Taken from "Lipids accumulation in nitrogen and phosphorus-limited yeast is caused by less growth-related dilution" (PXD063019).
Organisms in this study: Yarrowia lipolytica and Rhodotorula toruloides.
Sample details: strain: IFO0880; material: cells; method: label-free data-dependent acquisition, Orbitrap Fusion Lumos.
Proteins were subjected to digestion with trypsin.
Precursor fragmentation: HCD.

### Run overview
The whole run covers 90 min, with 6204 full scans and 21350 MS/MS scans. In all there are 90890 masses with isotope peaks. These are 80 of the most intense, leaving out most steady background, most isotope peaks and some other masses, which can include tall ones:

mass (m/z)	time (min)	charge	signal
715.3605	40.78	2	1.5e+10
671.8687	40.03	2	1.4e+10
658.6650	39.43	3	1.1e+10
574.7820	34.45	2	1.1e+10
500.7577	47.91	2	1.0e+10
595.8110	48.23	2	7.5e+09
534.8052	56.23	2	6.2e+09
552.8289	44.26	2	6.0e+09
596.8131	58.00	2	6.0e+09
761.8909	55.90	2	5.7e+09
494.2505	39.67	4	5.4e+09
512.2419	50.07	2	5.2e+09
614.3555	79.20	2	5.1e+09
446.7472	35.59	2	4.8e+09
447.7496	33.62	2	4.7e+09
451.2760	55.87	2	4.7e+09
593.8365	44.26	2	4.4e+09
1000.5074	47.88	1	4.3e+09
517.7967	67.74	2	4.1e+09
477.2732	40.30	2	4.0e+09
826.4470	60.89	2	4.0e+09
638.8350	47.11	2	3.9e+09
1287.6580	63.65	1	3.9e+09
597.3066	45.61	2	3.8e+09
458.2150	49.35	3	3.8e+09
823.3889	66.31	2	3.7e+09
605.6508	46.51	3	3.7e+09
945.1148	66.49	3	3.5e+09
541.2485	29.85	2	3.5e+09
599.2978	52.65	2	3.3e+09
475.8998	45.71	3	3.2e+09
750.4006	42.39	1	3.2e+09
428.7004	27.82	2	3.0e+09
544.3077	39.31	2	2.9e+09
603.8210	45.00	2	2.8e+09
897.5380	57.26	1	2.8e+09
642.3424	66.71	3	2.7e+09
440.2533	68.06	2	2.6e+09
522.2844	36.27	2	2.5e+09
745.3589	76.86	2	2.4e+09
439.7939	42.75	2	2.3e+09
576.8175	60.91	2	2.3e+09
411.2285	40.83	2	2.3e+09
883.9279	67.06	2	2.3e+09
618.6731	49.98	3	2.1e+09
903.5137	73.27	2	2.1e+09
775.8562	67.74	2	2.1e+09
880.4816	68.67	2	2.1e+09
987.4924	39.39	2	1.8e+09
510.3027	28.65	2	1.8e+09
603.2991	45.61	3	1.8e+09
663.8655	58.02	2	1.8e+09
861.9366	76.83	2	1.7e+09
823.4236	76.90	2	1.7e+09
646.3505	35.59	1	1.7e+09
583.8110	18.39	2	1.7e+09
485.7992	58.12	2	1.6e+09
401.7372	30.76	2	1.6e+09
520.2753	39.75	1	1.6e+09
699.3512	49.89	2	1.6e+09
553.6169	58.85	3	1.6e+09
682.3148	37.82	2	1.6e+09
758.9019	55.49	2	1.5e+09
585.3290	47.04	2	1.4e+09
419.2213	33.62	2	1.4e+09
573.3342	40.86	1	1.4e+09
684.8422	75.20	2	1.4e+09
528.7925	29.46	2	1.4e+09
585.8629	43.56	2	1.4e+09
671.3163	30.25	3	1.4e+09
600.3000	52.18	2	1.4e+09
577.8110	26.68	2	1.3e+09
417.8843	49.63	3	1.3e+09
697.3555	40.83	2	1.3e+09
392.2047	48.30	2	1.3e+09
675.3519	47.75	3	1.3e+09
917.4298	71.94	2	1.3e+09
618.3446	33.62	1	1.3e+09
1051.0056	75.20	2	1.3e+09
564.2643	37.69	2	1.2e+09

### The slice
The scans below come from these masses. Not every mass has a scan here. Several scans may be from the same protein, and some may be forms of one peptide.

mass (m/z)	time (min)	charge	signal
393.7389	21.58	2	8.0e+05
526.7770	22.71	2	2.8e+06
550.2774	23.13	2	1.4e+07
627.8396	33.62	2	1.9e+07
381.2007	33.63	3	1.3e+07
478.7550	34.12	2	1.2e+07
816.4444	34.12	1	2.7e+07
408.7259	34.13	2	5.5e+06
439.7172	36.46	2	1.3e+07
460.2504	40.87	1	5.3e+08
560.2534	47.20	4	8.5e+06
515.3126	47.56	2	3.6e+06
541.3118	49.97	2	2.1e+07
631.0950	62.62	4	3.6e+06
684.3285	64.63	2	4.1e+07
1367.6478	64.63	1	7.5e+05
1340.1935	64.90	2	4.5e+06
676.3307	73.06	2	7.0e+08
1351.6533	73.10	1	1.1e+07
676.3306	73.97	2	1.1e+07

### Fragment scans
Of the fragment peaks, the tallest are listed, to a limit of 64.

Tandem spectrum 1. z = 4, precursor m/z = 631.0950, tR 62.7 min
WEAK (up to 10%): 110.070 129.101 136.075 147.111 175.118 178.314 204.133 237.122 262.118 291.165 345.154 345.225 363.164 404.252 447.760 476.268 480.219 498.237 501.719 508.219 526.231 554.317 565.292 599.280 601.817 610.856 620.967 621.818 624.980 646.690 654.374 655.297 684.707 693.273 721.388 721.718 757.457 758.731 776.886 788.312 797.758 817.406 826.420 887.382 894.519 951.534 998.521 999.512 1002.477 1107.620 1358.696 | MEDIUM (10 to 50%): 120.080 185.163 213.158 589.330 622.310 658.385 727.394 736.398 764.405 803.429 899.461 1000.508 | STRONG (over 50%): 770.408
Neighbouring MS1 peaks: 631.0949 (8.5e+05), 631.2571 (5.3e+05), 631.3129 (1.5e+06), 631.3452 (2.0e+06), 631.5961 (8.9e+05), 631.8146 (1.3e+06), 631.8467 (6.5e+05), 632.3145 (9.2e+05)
Sequence: LVEQNHQH[Oxidation]LVSLGVGHVALEAVR
Assignment confidence: less likely, 35%
Could also be: LVEQNH[Oxidation]QHLVSLGVGHVALEAVR (less likely, 35%); something else (less likely, 30%)
Too few site-determining ions to place the modification firmly.
Annotated peaks for the first candidate: 110.070 (H immonium) | 175.118 (y1) | 185.163 (a2) | 213.158 (b2) | 345.225 (y3) | 447.760 (y8++) | 476.268 (y9++) | 554.317 (y11++) | 610.856 (y12++) | 646.690 (y18+++) | 654.374 (y13++) | 658.385 (y6) | 684.707 (y19+++) | 727.394 (y20+++) | 757.457 (y7) | 770.408 (y21+++) | 803.429 (y22+++) | 894.519 (y8) | 951.534 (y9) | 1002.477 (b8) | 1107.620 (y11)

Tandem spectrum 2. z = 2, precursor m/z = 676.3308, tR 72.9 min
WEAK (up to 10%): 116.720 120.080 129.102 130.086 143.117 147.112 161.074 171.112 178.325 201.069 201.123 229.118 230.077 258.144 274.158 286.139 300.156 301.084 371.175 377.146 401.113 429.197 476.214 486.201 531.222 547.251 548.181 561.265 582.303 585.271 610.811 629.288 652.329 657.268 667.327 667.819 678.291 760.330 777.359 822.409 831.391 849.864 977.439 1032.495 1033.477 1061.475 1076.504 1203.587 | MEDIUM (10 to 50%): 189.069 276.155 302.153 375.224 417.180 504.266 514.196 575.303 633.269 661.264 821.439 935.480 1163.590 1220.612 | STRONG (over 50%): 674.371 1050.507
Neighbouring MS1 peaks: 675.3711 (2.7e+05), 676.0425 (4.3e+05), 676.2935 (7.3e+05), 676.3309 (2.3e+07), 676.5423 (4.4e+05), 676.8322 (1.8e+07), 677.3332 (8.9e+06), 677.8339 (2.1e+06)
Sequence: MGIDNFVAEVEK
Assignment confidence: almost certain, 99%
Could also be: n/a
Annotated peaks: 120.080 (F immonium) | 129.102 (y1-H2O) | 130.086 (y1-NH3) | 143.117 (GI-CO internal) | 147.112 (y1) | 161.074 (a2) | 171.112 (GI internal) | 189.069 (b2) | 201.123 (ID-CO internal) | 229.118 (ID internal) | 230.077 (DN internal) | 258.144 (y2-H2O) | 274.158 (a3) | 276.155 (y2) | 286.139 (GID internal) | 300.156 (VAE internal) | 302.153 (b3) | 375.224 (y3) | 377.146 (DNF internal) | 417.180 (b4) | 429.197 (AEVE internal) | 476.214 (DNFV internal) | 504.266 (y4) | 514.196 (b5-NH3) | 531.222 (b5) | 575.303 (y5) | 582.303 (y10++) | 610.811 (y11++) | 661.264 (b6-NH3) | 667.327 (precursor-H2O++) | 667.819 (precursor-NH3++) | 674.371 (y6) | 678.291 (b6) | 760.330 (b7-NH3) | 777.359 (b7) | 821.439 (y7) | 935.480 (y8) | 977.439 (b9) | 1032.495 (y9-H2O) | 1033.477 (y9-NH3) | 1050.507 (y9) | 1076.504 (b10) | 1163.590 (y10) | 1203.587 (y11-NH3) | 1220.612 (y11)

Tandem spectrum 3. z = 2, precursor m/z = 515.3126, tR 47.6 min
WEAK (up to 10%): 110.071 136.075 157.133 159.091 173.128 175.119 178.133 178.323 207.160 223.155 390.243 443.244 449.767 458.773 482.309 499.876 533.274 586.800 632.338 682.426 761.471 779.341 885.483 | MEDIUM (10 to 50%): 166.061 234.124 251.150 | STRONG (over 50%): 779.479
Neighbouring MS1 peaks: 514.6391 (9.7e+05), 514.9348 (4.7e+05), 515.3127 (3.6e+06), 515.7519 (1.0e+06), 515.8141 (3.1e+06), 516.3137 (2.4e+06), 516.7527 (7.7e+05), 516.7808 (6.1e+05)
Sequence: IHPSLPLPR
Assignment confidence: almost certain, 99%
Could also be: n/a
Annotated peaks: 110.071 (H immonium) | 175.119 (y1) | 223.155 (a2) | 251.150 (b2) | 390.243 (y7++) | 449.767 (y8-H2O++) | 458.773 (y8++) | 482.309 (y4) | 682.426 (y6) | 761.471 (y7-H2O) | 779.479 (y7)

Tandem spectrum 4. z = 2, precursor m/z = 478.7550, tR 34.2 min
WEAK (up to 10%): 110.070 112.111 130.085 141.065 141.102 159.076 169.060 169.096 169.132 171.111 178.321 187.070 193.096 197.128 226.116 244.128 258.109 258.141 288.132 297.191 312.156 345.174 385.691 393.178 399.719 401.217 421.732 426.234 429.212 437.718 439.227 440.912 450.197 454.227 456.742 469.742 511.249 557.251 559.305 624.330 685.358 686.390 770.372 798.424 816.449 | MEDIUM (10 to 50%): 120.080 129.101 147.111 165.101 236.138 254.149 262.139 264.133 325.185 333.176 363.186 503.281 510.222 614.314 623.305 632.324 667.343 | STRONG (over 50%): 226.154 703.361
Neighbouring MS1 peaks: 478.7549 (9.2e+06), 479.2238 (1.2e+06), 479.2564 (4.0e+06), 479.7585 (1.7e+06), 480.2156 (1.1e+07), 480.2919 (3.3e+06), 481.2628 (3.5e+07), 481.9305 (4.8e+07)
Sequence: GT[Dehydrated]IAEGLADK
Assignment confidence: more likely than not, 65%
Could also be: something else (less likely, 35%)
Annotated peaks: 129.101 (y1-H2O) | 130.085 (y1-NH3) | 141.065 (b2) | 147.111 (y1) | 159.076 (EG-CO internal) | 169.060 (EG-H2O internal) | 169.132 (T[Dehydrated]I-CO internal) | 171.111 (GL internal) | 187.070 (EG internal) | 197.128 (T[Dehydrated]I internal) | 226.154 (a3) | 236.138 (b3-H2O) | 244.128 (y2-H2O) | 254.149 (b3) | 258.109 (AEG internal) | 262.139 (y2) | 297.191 (a4) | 325.185 (b4) | 333.176 (y3) | 399.719 (y8-H2O++) | 426.234 (a5) | 454.227 (b5) | 469.742 (precursor-H2O++) | 503.281 (y5) | 511.249 (b6) | 614.314 (y6-H2O) | 624.330 (b7) | 632.324 (y6) | 685.358 (y7-H2O) | 703.361 (y7) | 798.424 (y8-H2O) | 816.449 (y8)

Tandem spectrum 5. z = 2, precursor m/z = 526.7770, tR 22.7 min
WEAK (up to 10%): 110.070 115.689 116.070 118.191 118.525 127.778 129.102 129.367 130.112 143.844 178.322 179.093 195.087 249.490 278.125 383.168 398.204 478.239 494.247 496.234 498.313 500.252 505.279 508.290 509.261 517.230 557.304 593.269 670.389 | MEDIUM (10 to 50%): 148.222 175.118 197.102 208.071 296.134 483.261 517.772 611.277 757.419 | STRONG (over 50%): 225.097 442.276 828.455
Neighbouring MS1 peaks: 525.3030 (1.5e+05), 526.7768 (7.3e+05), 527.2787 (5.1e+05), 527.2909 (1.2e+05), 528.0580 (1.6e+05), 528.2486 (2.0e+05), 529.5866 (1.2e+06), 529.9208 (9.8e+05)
Sequence: SHASIDPAVR
Assignment confidence: almost certain, 99%
Could also be: n/a
Annotated peaks: 110.070 (H immonium) | 175.118 (y1) | 197.102 (a2) | 225.097 (b2) | 278.125 (b3-H2O) | 296.134 (b3) | 383.168 (b4) | 442.276 (y4) | 478.239 (b5-H2O) | 483.261 (y9++) | 517.772 (precursor-H2O++) | 557.304 (y5) | 593.269 (b6-H2O) | 611.277 (b6) | 670.389 (y6) | 757.419 (y7) | 828.455 (y8)

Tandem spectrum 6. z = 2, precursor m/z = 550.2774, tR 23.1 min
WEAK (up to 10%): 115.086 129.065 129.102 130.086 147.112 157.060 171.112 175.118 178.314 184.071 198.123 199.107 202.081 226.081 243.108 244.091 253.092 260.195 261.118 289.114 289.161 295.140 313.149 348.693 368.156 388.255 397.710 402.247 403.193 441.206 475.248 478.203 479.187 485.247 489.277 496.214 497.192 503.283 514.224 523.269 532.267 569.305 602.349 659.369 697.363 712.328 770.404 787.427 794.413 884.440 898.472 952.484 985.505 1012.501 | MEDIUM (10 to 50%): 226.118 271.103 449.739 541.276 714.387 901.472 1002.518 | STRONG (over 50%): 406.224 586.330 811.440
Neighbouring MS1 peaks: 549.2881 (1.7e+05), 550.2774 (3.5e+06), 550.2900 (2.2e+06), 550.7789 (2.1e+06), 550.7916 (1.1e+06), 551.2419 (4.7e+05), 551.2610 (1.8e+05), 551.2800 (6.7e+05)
Sequence: GGSSPQPSLGGR
Assignment confidence: almost certain, 99%
Could also be: n/a
Annotated peaks: 171.112 (LG internal) | 175.118 (y1) | 184.071 (b3-H2O) | 198.123 (PQ-CO internal) | 202.081 (b3) | 226.118 (PQ internal) | 261.118 (a4) | 271.103 (b4-H2O) | 289.114 (b4) | 289.161 (y3) | 295.140 (SPQ-H2O internal) | 313.149 (SPQ internal) | 348.693 (y7-H2O++) | 368.156 (b5-H2O) | 397.710 (y8-NH3++) | 402.247 (y4) | 406.224 (y8++) | 449.739 (y9++) | 489.277 (y5) | 496.214 (b6-H2O) | 514.224 (b6) | 541.276 (precursor-H2O++) | 569.305 (y6-NH3) | 586.330 (y6) | 697.363 (y7-NH3) | 714.387 (y7) | 794.413 (y8-NH3) | 811.440 (y8) | 898.472 (y9) | 985.505 (y10)

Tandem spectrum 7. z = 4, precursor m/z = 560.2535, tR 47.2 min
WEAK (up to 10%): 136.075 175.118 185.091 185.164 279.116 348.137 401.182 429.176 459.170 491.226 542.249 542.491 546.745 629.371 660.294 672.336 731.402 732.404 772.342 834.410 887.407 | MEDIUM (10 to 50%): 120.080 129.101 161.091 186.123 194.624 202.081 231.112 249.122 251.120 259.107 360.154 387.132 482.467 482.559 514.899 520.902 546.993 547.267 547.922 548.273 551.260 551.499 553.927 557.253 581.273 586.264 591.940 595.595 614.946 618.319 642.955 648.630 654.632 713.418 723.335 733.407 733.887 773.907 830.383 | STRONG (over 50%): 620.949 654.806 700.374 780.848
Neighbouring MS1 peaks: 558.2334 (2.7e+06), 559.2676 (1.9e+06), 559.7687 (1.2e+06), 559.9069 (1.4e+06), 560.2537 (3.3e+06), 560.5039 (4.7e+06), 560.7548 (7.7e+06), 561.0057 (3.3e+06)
Sequence: EFTSNVDHFGWQTGEDGRR
Assignment confidence: almost certain, 99%
Could also be: n/a
Annotated peaks: 120.080 (F immonium) | 175.118 (y1) | 194.624 (y3++) | 202.081 (SN internal) | 249.122 (a2) | 259.107 (b2-H2O) | 360.154 (b3-H2O) | 482.559 (y12+++) | 491.226 (y17++++) | 520.902 (y13+++) | 553.927 (y14+++) | 581.273 (y10++) | 591.940 (y15+++) | 620.949 (y16+++) | 654.632 (y17+++) | 654.806 (y11++) | 660.294 (b6-H2O) | 723.335 (y12++) | 772.342 (y13-NH3++) | 780.848 (y13++) | 830.383 (y14++) | 887.407 (y15++)

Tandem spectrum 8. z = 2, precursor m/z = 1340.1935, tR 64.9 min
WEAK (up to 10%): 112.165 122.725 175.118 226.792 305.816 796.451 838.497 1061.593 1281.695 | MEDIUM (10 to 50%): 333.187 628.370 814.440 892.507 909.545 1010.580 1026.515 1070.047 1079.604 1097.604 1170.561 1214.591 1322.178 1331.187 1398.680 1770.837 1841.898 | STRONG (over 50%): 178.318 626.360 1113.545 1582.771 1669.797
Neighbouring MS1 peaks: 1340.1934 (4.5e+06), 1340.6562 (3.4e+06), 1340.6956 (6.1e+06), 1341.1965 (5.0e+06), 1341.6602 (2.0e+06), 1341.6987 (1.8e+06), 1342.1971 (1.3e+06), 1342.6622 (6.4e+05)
Sequence: ILLSNSPLATSPSPSTPSDSTPPVSAR
Assignment confidence: almost certain, 99%
Could also be: n/a
Annotated peaks: 175.118 (y1) | 333.187 (y3) | 626.360 (y6) | 628.370 (b6) | 814.440 (y8) | 838.497 (b8) | 892.507 (b9-NH3) | 909.545 (b9) | 1010.580 (b10) | 1026.515 (y21++) | 1070.047 (y22++) | 1079.604 (b11-H2O) | 1097.604 (b11) | 1113.545 (y11) | 1170.561 (y24++) | 1214.591 (y12) | 1281.695 (b13) | 1331.187 (precursor-H2O++) | 1398.680 (y14) | 1582.771 (y16) | 1669.797 (y17) | 1770.837 (y18) | 1841.898 (y19)

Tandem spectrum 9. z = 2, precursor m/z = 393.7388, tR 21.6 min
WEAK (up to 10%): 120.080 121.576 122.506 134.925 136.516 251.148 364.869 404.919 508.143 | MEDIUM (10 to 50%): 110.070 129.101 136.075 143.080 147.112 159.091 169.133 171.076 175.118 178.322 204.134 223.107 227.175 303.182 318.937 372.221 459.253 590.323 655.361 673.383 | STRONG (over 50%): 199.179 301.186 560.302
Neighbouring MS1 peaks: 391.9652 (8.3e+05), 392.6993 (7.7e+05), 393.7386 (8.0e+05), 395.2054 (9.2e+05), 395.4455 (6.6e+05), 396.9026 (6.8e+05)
Sequence: IITSAPGK
Assignment confidence: almost certain, 99%
Could also be: n/a
Annotated peaks: 129.101 (y1-H2O) | 147.112 (y1) | 199.179 (a2) | 204.134 (y2) | 227.175 (b2) | 301.186 (y3) | 372.221 (y4) | 459.253 (y5) | 560.302 (y6) | 673.383 (y7)

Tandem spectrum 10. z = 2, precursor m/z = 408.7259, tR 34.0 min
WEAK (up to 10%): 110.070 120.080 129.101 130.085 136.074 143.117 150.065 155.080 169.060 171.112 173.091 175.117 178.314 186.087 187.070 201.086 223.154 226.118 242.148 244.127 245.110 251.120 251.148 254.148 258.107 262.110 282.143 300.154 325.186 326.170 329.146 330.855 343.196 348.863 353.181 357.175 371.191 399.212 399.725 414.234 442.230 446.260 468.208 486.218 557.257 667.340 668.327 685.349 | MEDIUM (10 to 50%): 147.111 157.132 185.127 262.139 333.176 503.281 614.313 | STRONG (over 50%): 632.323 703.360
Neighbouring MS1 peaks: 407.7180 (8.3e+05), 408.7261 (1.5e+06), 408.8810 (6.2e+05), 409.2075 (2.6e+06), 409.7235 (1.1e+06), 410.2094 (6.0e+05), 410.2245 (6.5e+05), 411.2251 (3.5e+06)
Sequence: IAEGLADK
Assignment confidence: almost certain, 99%
Could also be: n/a
Annotated peaks: 129.101 (y1-H2O) | 130.085 (y1-NH3) | 143.117 (GL-CO internal) | 147.111 (y1) | 157.132 (a2) | 169.060 (EG-H2O internal) | 171.112 (GL internal) | 173.091 (AE-CO internal) | 185.127 (b2) | 187.070 (EG internal) | 201.086 (AE internal) | 242.148 (GLA internal) | 244.127 (y2-H2O) | 245.110 (y2-NH3) | 258.107 (AEG internal) | 262.139 (y2) | 282.143 (EGL-H2O internal) | 300.154 (EGL internal) | 333.176 (y3) | 343.196 (a4) | 353.181 (b4-H2O) | 357.175 (GLAD internal) | 371.191 (b4) | 446.260 (y4) | 503.281 (y5) | 614.313 (y6-H2O) | 632.323 (y6) | 685.349 (y7-H2O) | 703.360 (y7)

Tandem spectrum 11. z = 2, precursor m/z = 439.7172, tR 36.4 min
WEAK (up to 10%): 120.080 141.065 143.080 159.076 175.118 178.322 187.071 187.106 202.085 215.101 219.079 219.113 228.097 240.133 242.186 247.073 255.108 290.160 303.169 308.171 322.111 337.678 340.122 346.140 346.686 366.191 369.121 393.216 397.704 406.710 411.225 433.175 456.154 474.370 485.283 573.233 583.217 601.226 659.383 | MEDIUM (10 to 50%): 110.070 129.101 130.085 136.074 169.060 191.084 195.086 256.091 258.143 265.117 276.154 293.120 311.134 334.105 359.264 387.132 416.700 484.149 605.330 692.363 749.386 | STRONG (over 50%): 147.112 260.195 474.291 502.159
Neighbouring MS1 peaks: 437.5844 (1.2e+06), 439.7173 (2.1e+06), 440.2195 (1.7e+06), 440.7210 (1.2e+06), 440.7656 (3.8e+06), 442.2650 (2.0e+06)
Sequence: EGSMDVLK
Assignment confidence: almost certain, 99%
Could also be: n/a
Annotated peaks: 129.101 (y1-H2O) | 130.085 (y1-NH3) | 147.112 (y1) | 159.076 (a2) | 169.060 (b2-H2O) | 187.071 (b2) | 187.106 (DV-CO internal) | 191.084 (SM-CO internal) | 215.101 (DV internal) | 219.079 (SM internal) | 242.186 (y2-H2O) | 247.073 (MD internal) | 256.091 (b3-H2O) | 260.195 (y2) | 303.169 (y5++) | 334.105 (SMD internal) | 337.678 (y6-H2O++) | 346.140 (MDV internal) | 346.686 (y6++) | 359.264 (y3) | 366.191 (y7-H2O++) | 387.132 (b4-H2O) | 433.175 (SMDV internal) | 474.291 (y4) | 502.159 (b5-H2O) | 601.226 (b6-H2O) | 605.330 (y5) | 692.363 (y6) | 749.386 (y7)

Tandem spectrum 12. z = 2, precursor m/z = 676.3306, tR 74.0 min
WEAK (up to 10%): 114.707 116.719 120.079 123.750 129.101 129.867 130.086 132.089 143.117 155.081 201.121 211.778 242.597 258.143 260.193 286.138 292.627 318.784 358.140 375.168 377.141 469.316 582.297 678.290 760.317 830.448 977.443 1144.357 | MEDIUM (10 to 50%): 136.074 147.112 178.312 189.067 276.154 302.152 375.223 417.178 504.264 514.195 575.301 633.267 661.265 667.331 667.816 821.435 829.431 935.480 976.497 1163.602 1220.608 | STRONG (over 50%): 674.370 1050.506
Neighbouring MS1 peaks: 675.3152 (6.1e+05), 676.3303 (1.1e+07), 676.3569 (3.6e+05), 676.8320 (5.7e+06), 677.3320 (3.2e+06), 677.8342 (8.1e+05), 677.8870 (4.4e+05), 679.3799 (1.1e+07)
The same precursor as scan 2. Recurring here: scan 2's y4, y5, y6, y7, y8, y9, y10++ and y11.
Sequence: MGIDNFVAEVEK
Assignment confidence: almost certain, 99%
Could also be: n/a
Annotated peaks: 120.079 (F immonium) | 129.101 (y1-H2O) | 130.086 (y1-NH3) | 147.112 (y1) | 189.067 (b2) | 258.143 (y2-H2O) | 276.154 (y2) | 286.138 (GID internal) | 302.152 (b3) | 375.223 (y3) | 377.141 (DNF internal) | 417.178 (b4) | 504.264 (y4) | 514.195 (b5-NH3) | 575.301 (y5) | 582.297 (y10++) | 661.265 (b6-NH3) | 667.816 (precursor-NH3++) | 674.370 (y6) | 678.290 (b6) | 821.435 (y7) | 935.480 (y8) | 977.443 (b9) | 1050.506 (y9) | 1220.608 (y11)

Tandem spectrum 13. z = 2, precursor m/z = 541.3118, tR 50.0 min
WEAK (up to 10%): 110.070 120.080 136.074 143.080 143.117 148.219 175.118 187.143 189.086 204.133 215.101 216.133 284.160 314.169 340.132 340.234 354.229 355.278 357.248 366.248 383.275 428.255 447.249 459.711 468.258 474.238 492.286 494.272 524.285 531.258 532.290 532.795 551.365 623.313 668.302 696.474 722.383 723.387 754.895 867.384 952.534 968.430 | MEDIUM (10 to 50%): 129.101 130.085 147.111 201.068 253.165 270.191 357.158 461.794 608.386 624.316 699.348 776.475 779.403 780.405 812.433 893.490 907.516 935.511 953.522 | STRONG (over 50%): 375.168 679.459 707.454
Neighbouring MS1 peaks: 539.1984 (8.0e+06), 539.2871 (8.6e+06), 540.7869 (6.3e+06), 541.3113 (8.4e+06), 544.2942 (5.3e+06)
Sequence: LRLPAGVC[Nethylmaleimide]K
Assignment confidence: almost certain, 99%
Could also be: n/a
Annotated peaks: 129.101 (y1-H2O) | 130.085 (y1-NH3) | 147.111 (y1) | 253.165 (b2-NH3) | 270.191 (b2) | 354.229 (b7++) | 355.278 (a3) | 357.158 (y2-H2O) | 366.248 (b3-NH3) | 375.168 (y2) | 383.275 (b3) | 468.258 (b8++) | 474.238 (y3) | 531.258 (y4) | 532.795 (precursor-NH3++) | 551.365 (b5) | 608.386 (b6) | 679.459 (a7) | 699.348 (y6) | 707.454 (b7) | 812.433 (y7) | 907.516 (a8) | 935.511 (b8)

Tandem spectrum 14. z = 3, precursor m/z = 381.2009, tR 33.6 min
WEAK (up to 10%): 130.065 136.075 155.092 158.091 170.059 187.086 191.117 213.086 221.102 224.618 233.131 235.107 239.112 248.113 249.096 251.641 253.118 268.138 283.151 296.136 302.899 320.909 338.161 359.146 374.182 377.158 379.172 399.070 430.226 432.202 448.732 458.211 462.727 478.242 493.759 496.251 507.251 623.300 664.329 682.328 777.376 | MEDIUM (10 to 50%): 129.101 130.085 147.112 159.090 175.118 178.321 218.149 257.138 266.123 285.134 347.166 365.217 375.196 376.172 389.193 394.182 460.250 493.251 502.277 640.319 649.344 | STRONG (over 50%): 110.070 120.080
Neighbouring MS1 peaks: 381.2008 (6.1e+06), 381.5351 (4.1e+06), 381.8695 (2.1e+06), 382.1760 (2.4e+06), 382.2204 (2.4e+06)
Sequence: HQQVFHFAK
Assignment confidence: almost certain, 99%
Could also be: n/a
Annotated peaks: 110.070 (H immonium) | 120.080 (F immonium) | 129.101 (y1-H2O) | 130.085 (y1-NH3) | 147.112 (y1) | 218.149 (y2) | 248.113 (b2-H2O) | 249.096 (b2-NH3) | 251.641 (y4++) | 257.138 (FH-CO internal) | 266.123 (b2) | 285.134 (FH internal) | 365.217 (y3) | 375.196 (precursor-H2O+++) | 376.172 (b3-H2O) | 377.158 (b3-NH3) | 389.193 (b6++) | 394.182 (b3) | 430.226 (y7-NH3++) | 432.202 (FHF internal) | 462.727 (b7++) | 493.251 (b4) | 502.277 (y4) | 640.319 (b5) | 649.344 (y5) | 777.376 (b6)

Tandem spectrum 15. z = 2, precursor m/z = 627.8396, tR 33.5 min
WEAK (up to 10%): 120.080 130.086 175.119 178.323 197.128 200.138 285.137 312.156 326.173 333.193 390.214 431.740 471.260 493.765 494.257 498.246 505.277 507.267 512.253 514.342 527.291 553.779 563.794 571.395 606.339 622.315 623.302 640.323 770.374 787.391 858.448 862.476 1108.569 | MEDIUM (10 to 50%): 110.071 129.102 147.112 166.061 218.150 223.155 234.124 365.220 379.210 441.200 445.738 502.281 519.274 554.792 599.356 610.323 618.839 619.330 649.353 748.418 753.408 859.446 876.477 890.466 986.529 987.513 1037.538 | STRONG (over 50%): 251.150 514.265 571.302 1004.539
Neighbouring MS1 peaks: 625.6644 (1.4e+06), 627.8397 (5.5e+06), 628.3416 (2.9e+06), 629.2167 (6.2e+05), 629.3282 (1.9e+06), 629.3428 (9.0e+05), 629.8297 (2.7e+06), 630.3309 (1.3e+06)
Relative to scan 14, the neutral mass is about 113.08 Da heavier. The two peak together, so the shorter may have broken off the longer in the ion source. The peaks in common include scan 14's y1, y2, y3, y4 and y5. Shifted by that mass: that scan's b2 to 379.210 (b3 here), b3 to 507.267 (b4 here), b4 to 606.339 (b5 here), b5 to 753.408 (b6 here), b6 to 890.466 (b7 here).
Sequence: LHQQVFHFAK
Assignment confidence: almost certain, 99%
Could also be: n/a
Annotated peaks: 110.071 (H immonium) | 120.080 (F immonium) | 129.102 (y1-H2O) | 130.086 (y1-NH3) | 147.112 (y1) | 218.150 (y2) | 223.155 (a2) | 251.150 (b2) | 285.137 (FH internal) | 365.220 (y3) | 379.210 (b3) | 445.738 (b7++) | 494.257 (y8-NH3++) | 502.281 (y4) | 507.267 (b4) | 519.274 (b8++) | 554.792 (b9++) | 571.302 (y9++) | 606.339 (b5) | 618.839 (precursor-H2O++) | 619.330 (precursor-NH3++) | 649.353 (y5) | 748.418 (y6) | 753.408 (b6) | 859.446 (y7-NH3) | 862.476 (a7) | 876.477 (y7) | 890.466 (b7) | 987.513 (y8-NH3) | 1004.539 (y8) | 1037.538 (b8) | 1108.569 (b9)

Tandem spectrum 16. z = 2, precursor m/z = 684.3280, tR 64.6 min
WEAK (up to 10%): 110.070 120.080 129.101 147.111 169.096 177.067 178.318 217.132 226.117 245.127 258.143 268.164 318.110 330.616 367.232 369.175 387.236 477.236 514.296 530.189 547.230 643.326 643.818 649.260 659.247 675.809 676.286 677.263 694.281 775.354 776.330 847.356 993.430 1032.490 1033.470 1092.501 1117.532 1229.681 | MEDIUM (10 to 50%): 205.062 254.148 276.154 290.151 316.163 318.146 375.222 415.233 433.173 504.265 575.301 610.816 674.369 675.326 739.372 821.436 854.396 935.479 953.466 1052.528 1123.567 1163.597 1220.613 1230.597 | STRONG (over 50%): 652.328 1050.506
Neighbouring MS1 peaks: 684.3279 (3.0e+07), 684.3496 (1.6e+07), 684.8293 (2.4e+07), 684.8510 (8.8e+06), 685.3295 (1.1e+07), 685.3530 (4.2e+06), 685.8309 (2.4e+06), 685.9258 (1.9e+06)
Relative to scan 2, this peptide measures about 15.99 Da heavier. The peaks in common include scan 2's y4, y5, y6, y7, y8, y9, y10 and y11. Moved by the same mass: scan 2's b2 to 205.062, b3 to 318.146, b4 to 433.173, b6 to 694.281, b9 to 993.430.
Sequence: M[Oxidation]GIDNFVAEVEK
Assignment confidence: almost certain, 99%
Could also be: n/a
Annotated peaks: 120.080 (F immonium) | 129.101 (y1-H2O) | 147.111 (y1) | 177.067 (a2) | 205.062 (b2) | 254.148 (b3-CH4SO) | 258.143 (y2-H2O) | 276.154 (y2) | 290.151 (a3) | 318.146 (b3) | 369.175 (b4-CH4SO) | 375.222 (y3) | 433.173 (b4) | 504.265 (y4) | 530.189 (b5-NH3) | 575.301 (y5) | 652.328 (precursor-CH4SO++) | 674.369 (y6) | 675.326 (precursor-H2O++) | 675.809 (precursor-NH3++) | 677.263 (b6-NH3) | 694.281 (b6) | 776.330 (b7-NH3) | 821.436 (y7) | 847.356 (b8-NH3) | 935.479 (y8) | 993.430 (b9) | 1032.490 (y9-H2O) | 1033.470 (y9-NH3) | 1050.506 (y9) | 1092.501 (b10) | 1163.597 (y10) | 1220.613 (y11)
Likely also present: FPAVVDYVASGSR, charge 2, m/z 684.35; its peaks: 245.127 (b2) | 316.163 (b3) | 415.233 (b4) | 477.236 (y5) | 514.296 (b5) | 739.372 (y7) | 854.396 (y8) | 953.466 (y9) | 1052.528 (y10) | 1123.567 (y11)

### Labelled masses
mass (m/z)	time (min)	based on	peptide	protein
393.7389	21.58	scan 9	IITSAPGK	Cystathionine beta-lyase (A0A0K3C736)
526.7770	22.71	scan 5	SHASIDPAVR	Cystathionine beta-lyase (A0A0K3C736)
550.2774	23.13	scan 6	GGSSPQPSLGGR	Cystathionine beta-lyase (A0A0K3C736)
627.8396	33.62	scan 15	LHQQVFHFAK	assimilatory sulfite reductase (NADPH) (A0A0K3C730)
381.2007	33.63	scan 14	HQQVFHFAK	assimilatory sulfite reductase (NADPH) (A0A0K3C730)
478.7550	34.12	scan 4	GT[Dehydrated]IAEGLADK (uncertain)	assimilatory sulfite reductase (NADPH) (A0A0K3C730), if the peptide is right
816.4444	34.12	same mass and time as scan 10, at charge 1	IAEGLADK	assimilatory sulfite reductase (NADPH) (A0A0K3C730)
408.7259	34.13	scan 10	IAEGLADK	assimilatory sulfite reductase (NADPH) (A0A0K3C730)
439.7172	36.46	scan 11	EGSMDVLK	Cystathionine beta-lyase (A0A0K3C736)
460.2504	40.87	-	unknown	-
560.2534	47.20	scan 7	EFTSNVDHFGWQTGEDGRR	assimilatory sulfite reductase (NADPH) (A0A0K3C730)
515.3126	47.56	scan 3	IHPSLPLPR	Uncharacterized protein (A0A0K3CPU1)
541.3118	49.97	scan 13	LRLPAGVC[Nethylmaleimide]K	assimilatory sulfite reductase (NADPH) (A0A0K3C730)
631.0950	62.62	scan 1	LVEQNHQH[Oxidation]LVSLGVGHVALEAVR (only a guess)	Cystathionine beta-lyase (A0A0K3C736), if the peptide is right
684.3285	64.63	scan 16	M[Oxidation]GIDNFVAEVEK	assimilatory sulfite reductase (NADPH) (A0A0K3C730)
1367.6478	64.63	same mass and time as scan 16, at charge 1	M[Oxidation]GIDNFVAEVEK	assimilatory sulfite reductase (NADPH) (A0A0K3C730)
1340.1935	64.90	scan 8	ILLSNSPLATSPSPSTPSDSTPPVSAR	Uncharacterized protein (A0A0K3CPU1)
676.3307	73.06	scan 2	MGIDNFVAEVEK	assimilatory sulfite reductase (NADPH) (A0A0K3C730)
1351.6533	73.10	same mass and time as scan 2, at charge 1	MGIDNFVAEVEK	assimilatory sulfite reductase (NADPH) (A0A0K3C730)
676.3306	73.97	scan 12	MGIDNFVAEVEK	assimilatory sulfite reductase (NADPH) (A0A0K3C730)

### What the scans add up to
- Scans 2, 7, 10, 12, 13, 14, 15 and 16: 6 peptides of assimilatory sulfite reductase (NADPH) (FGENESH: predicted gene_1.333, A0A0K3C730). These scans cover residues 1027-1034, 1079-1087, 1160-1169, 1312-1323 and 1336-1354 of its 1573 residues. Scan 4 may belong here too.
- Scans 3 and 8: 2 peptides of Uncharacterized protein (FGENESH: predicted gene_14.123, A0A0K3CPU1). These scans cover residues 143-169 and 181-189 of its 263 residues.
- Scans 5, 6, 9 and 11: 4 peptides of Cystathionine beta-lyase (FGENESH: predicted gene_1.343, A0A0K3C736). These scans cover residues 370-379, 463-470, 686-693 and 2002-2013 of its 2165 residues. Scan 1 may belong here too.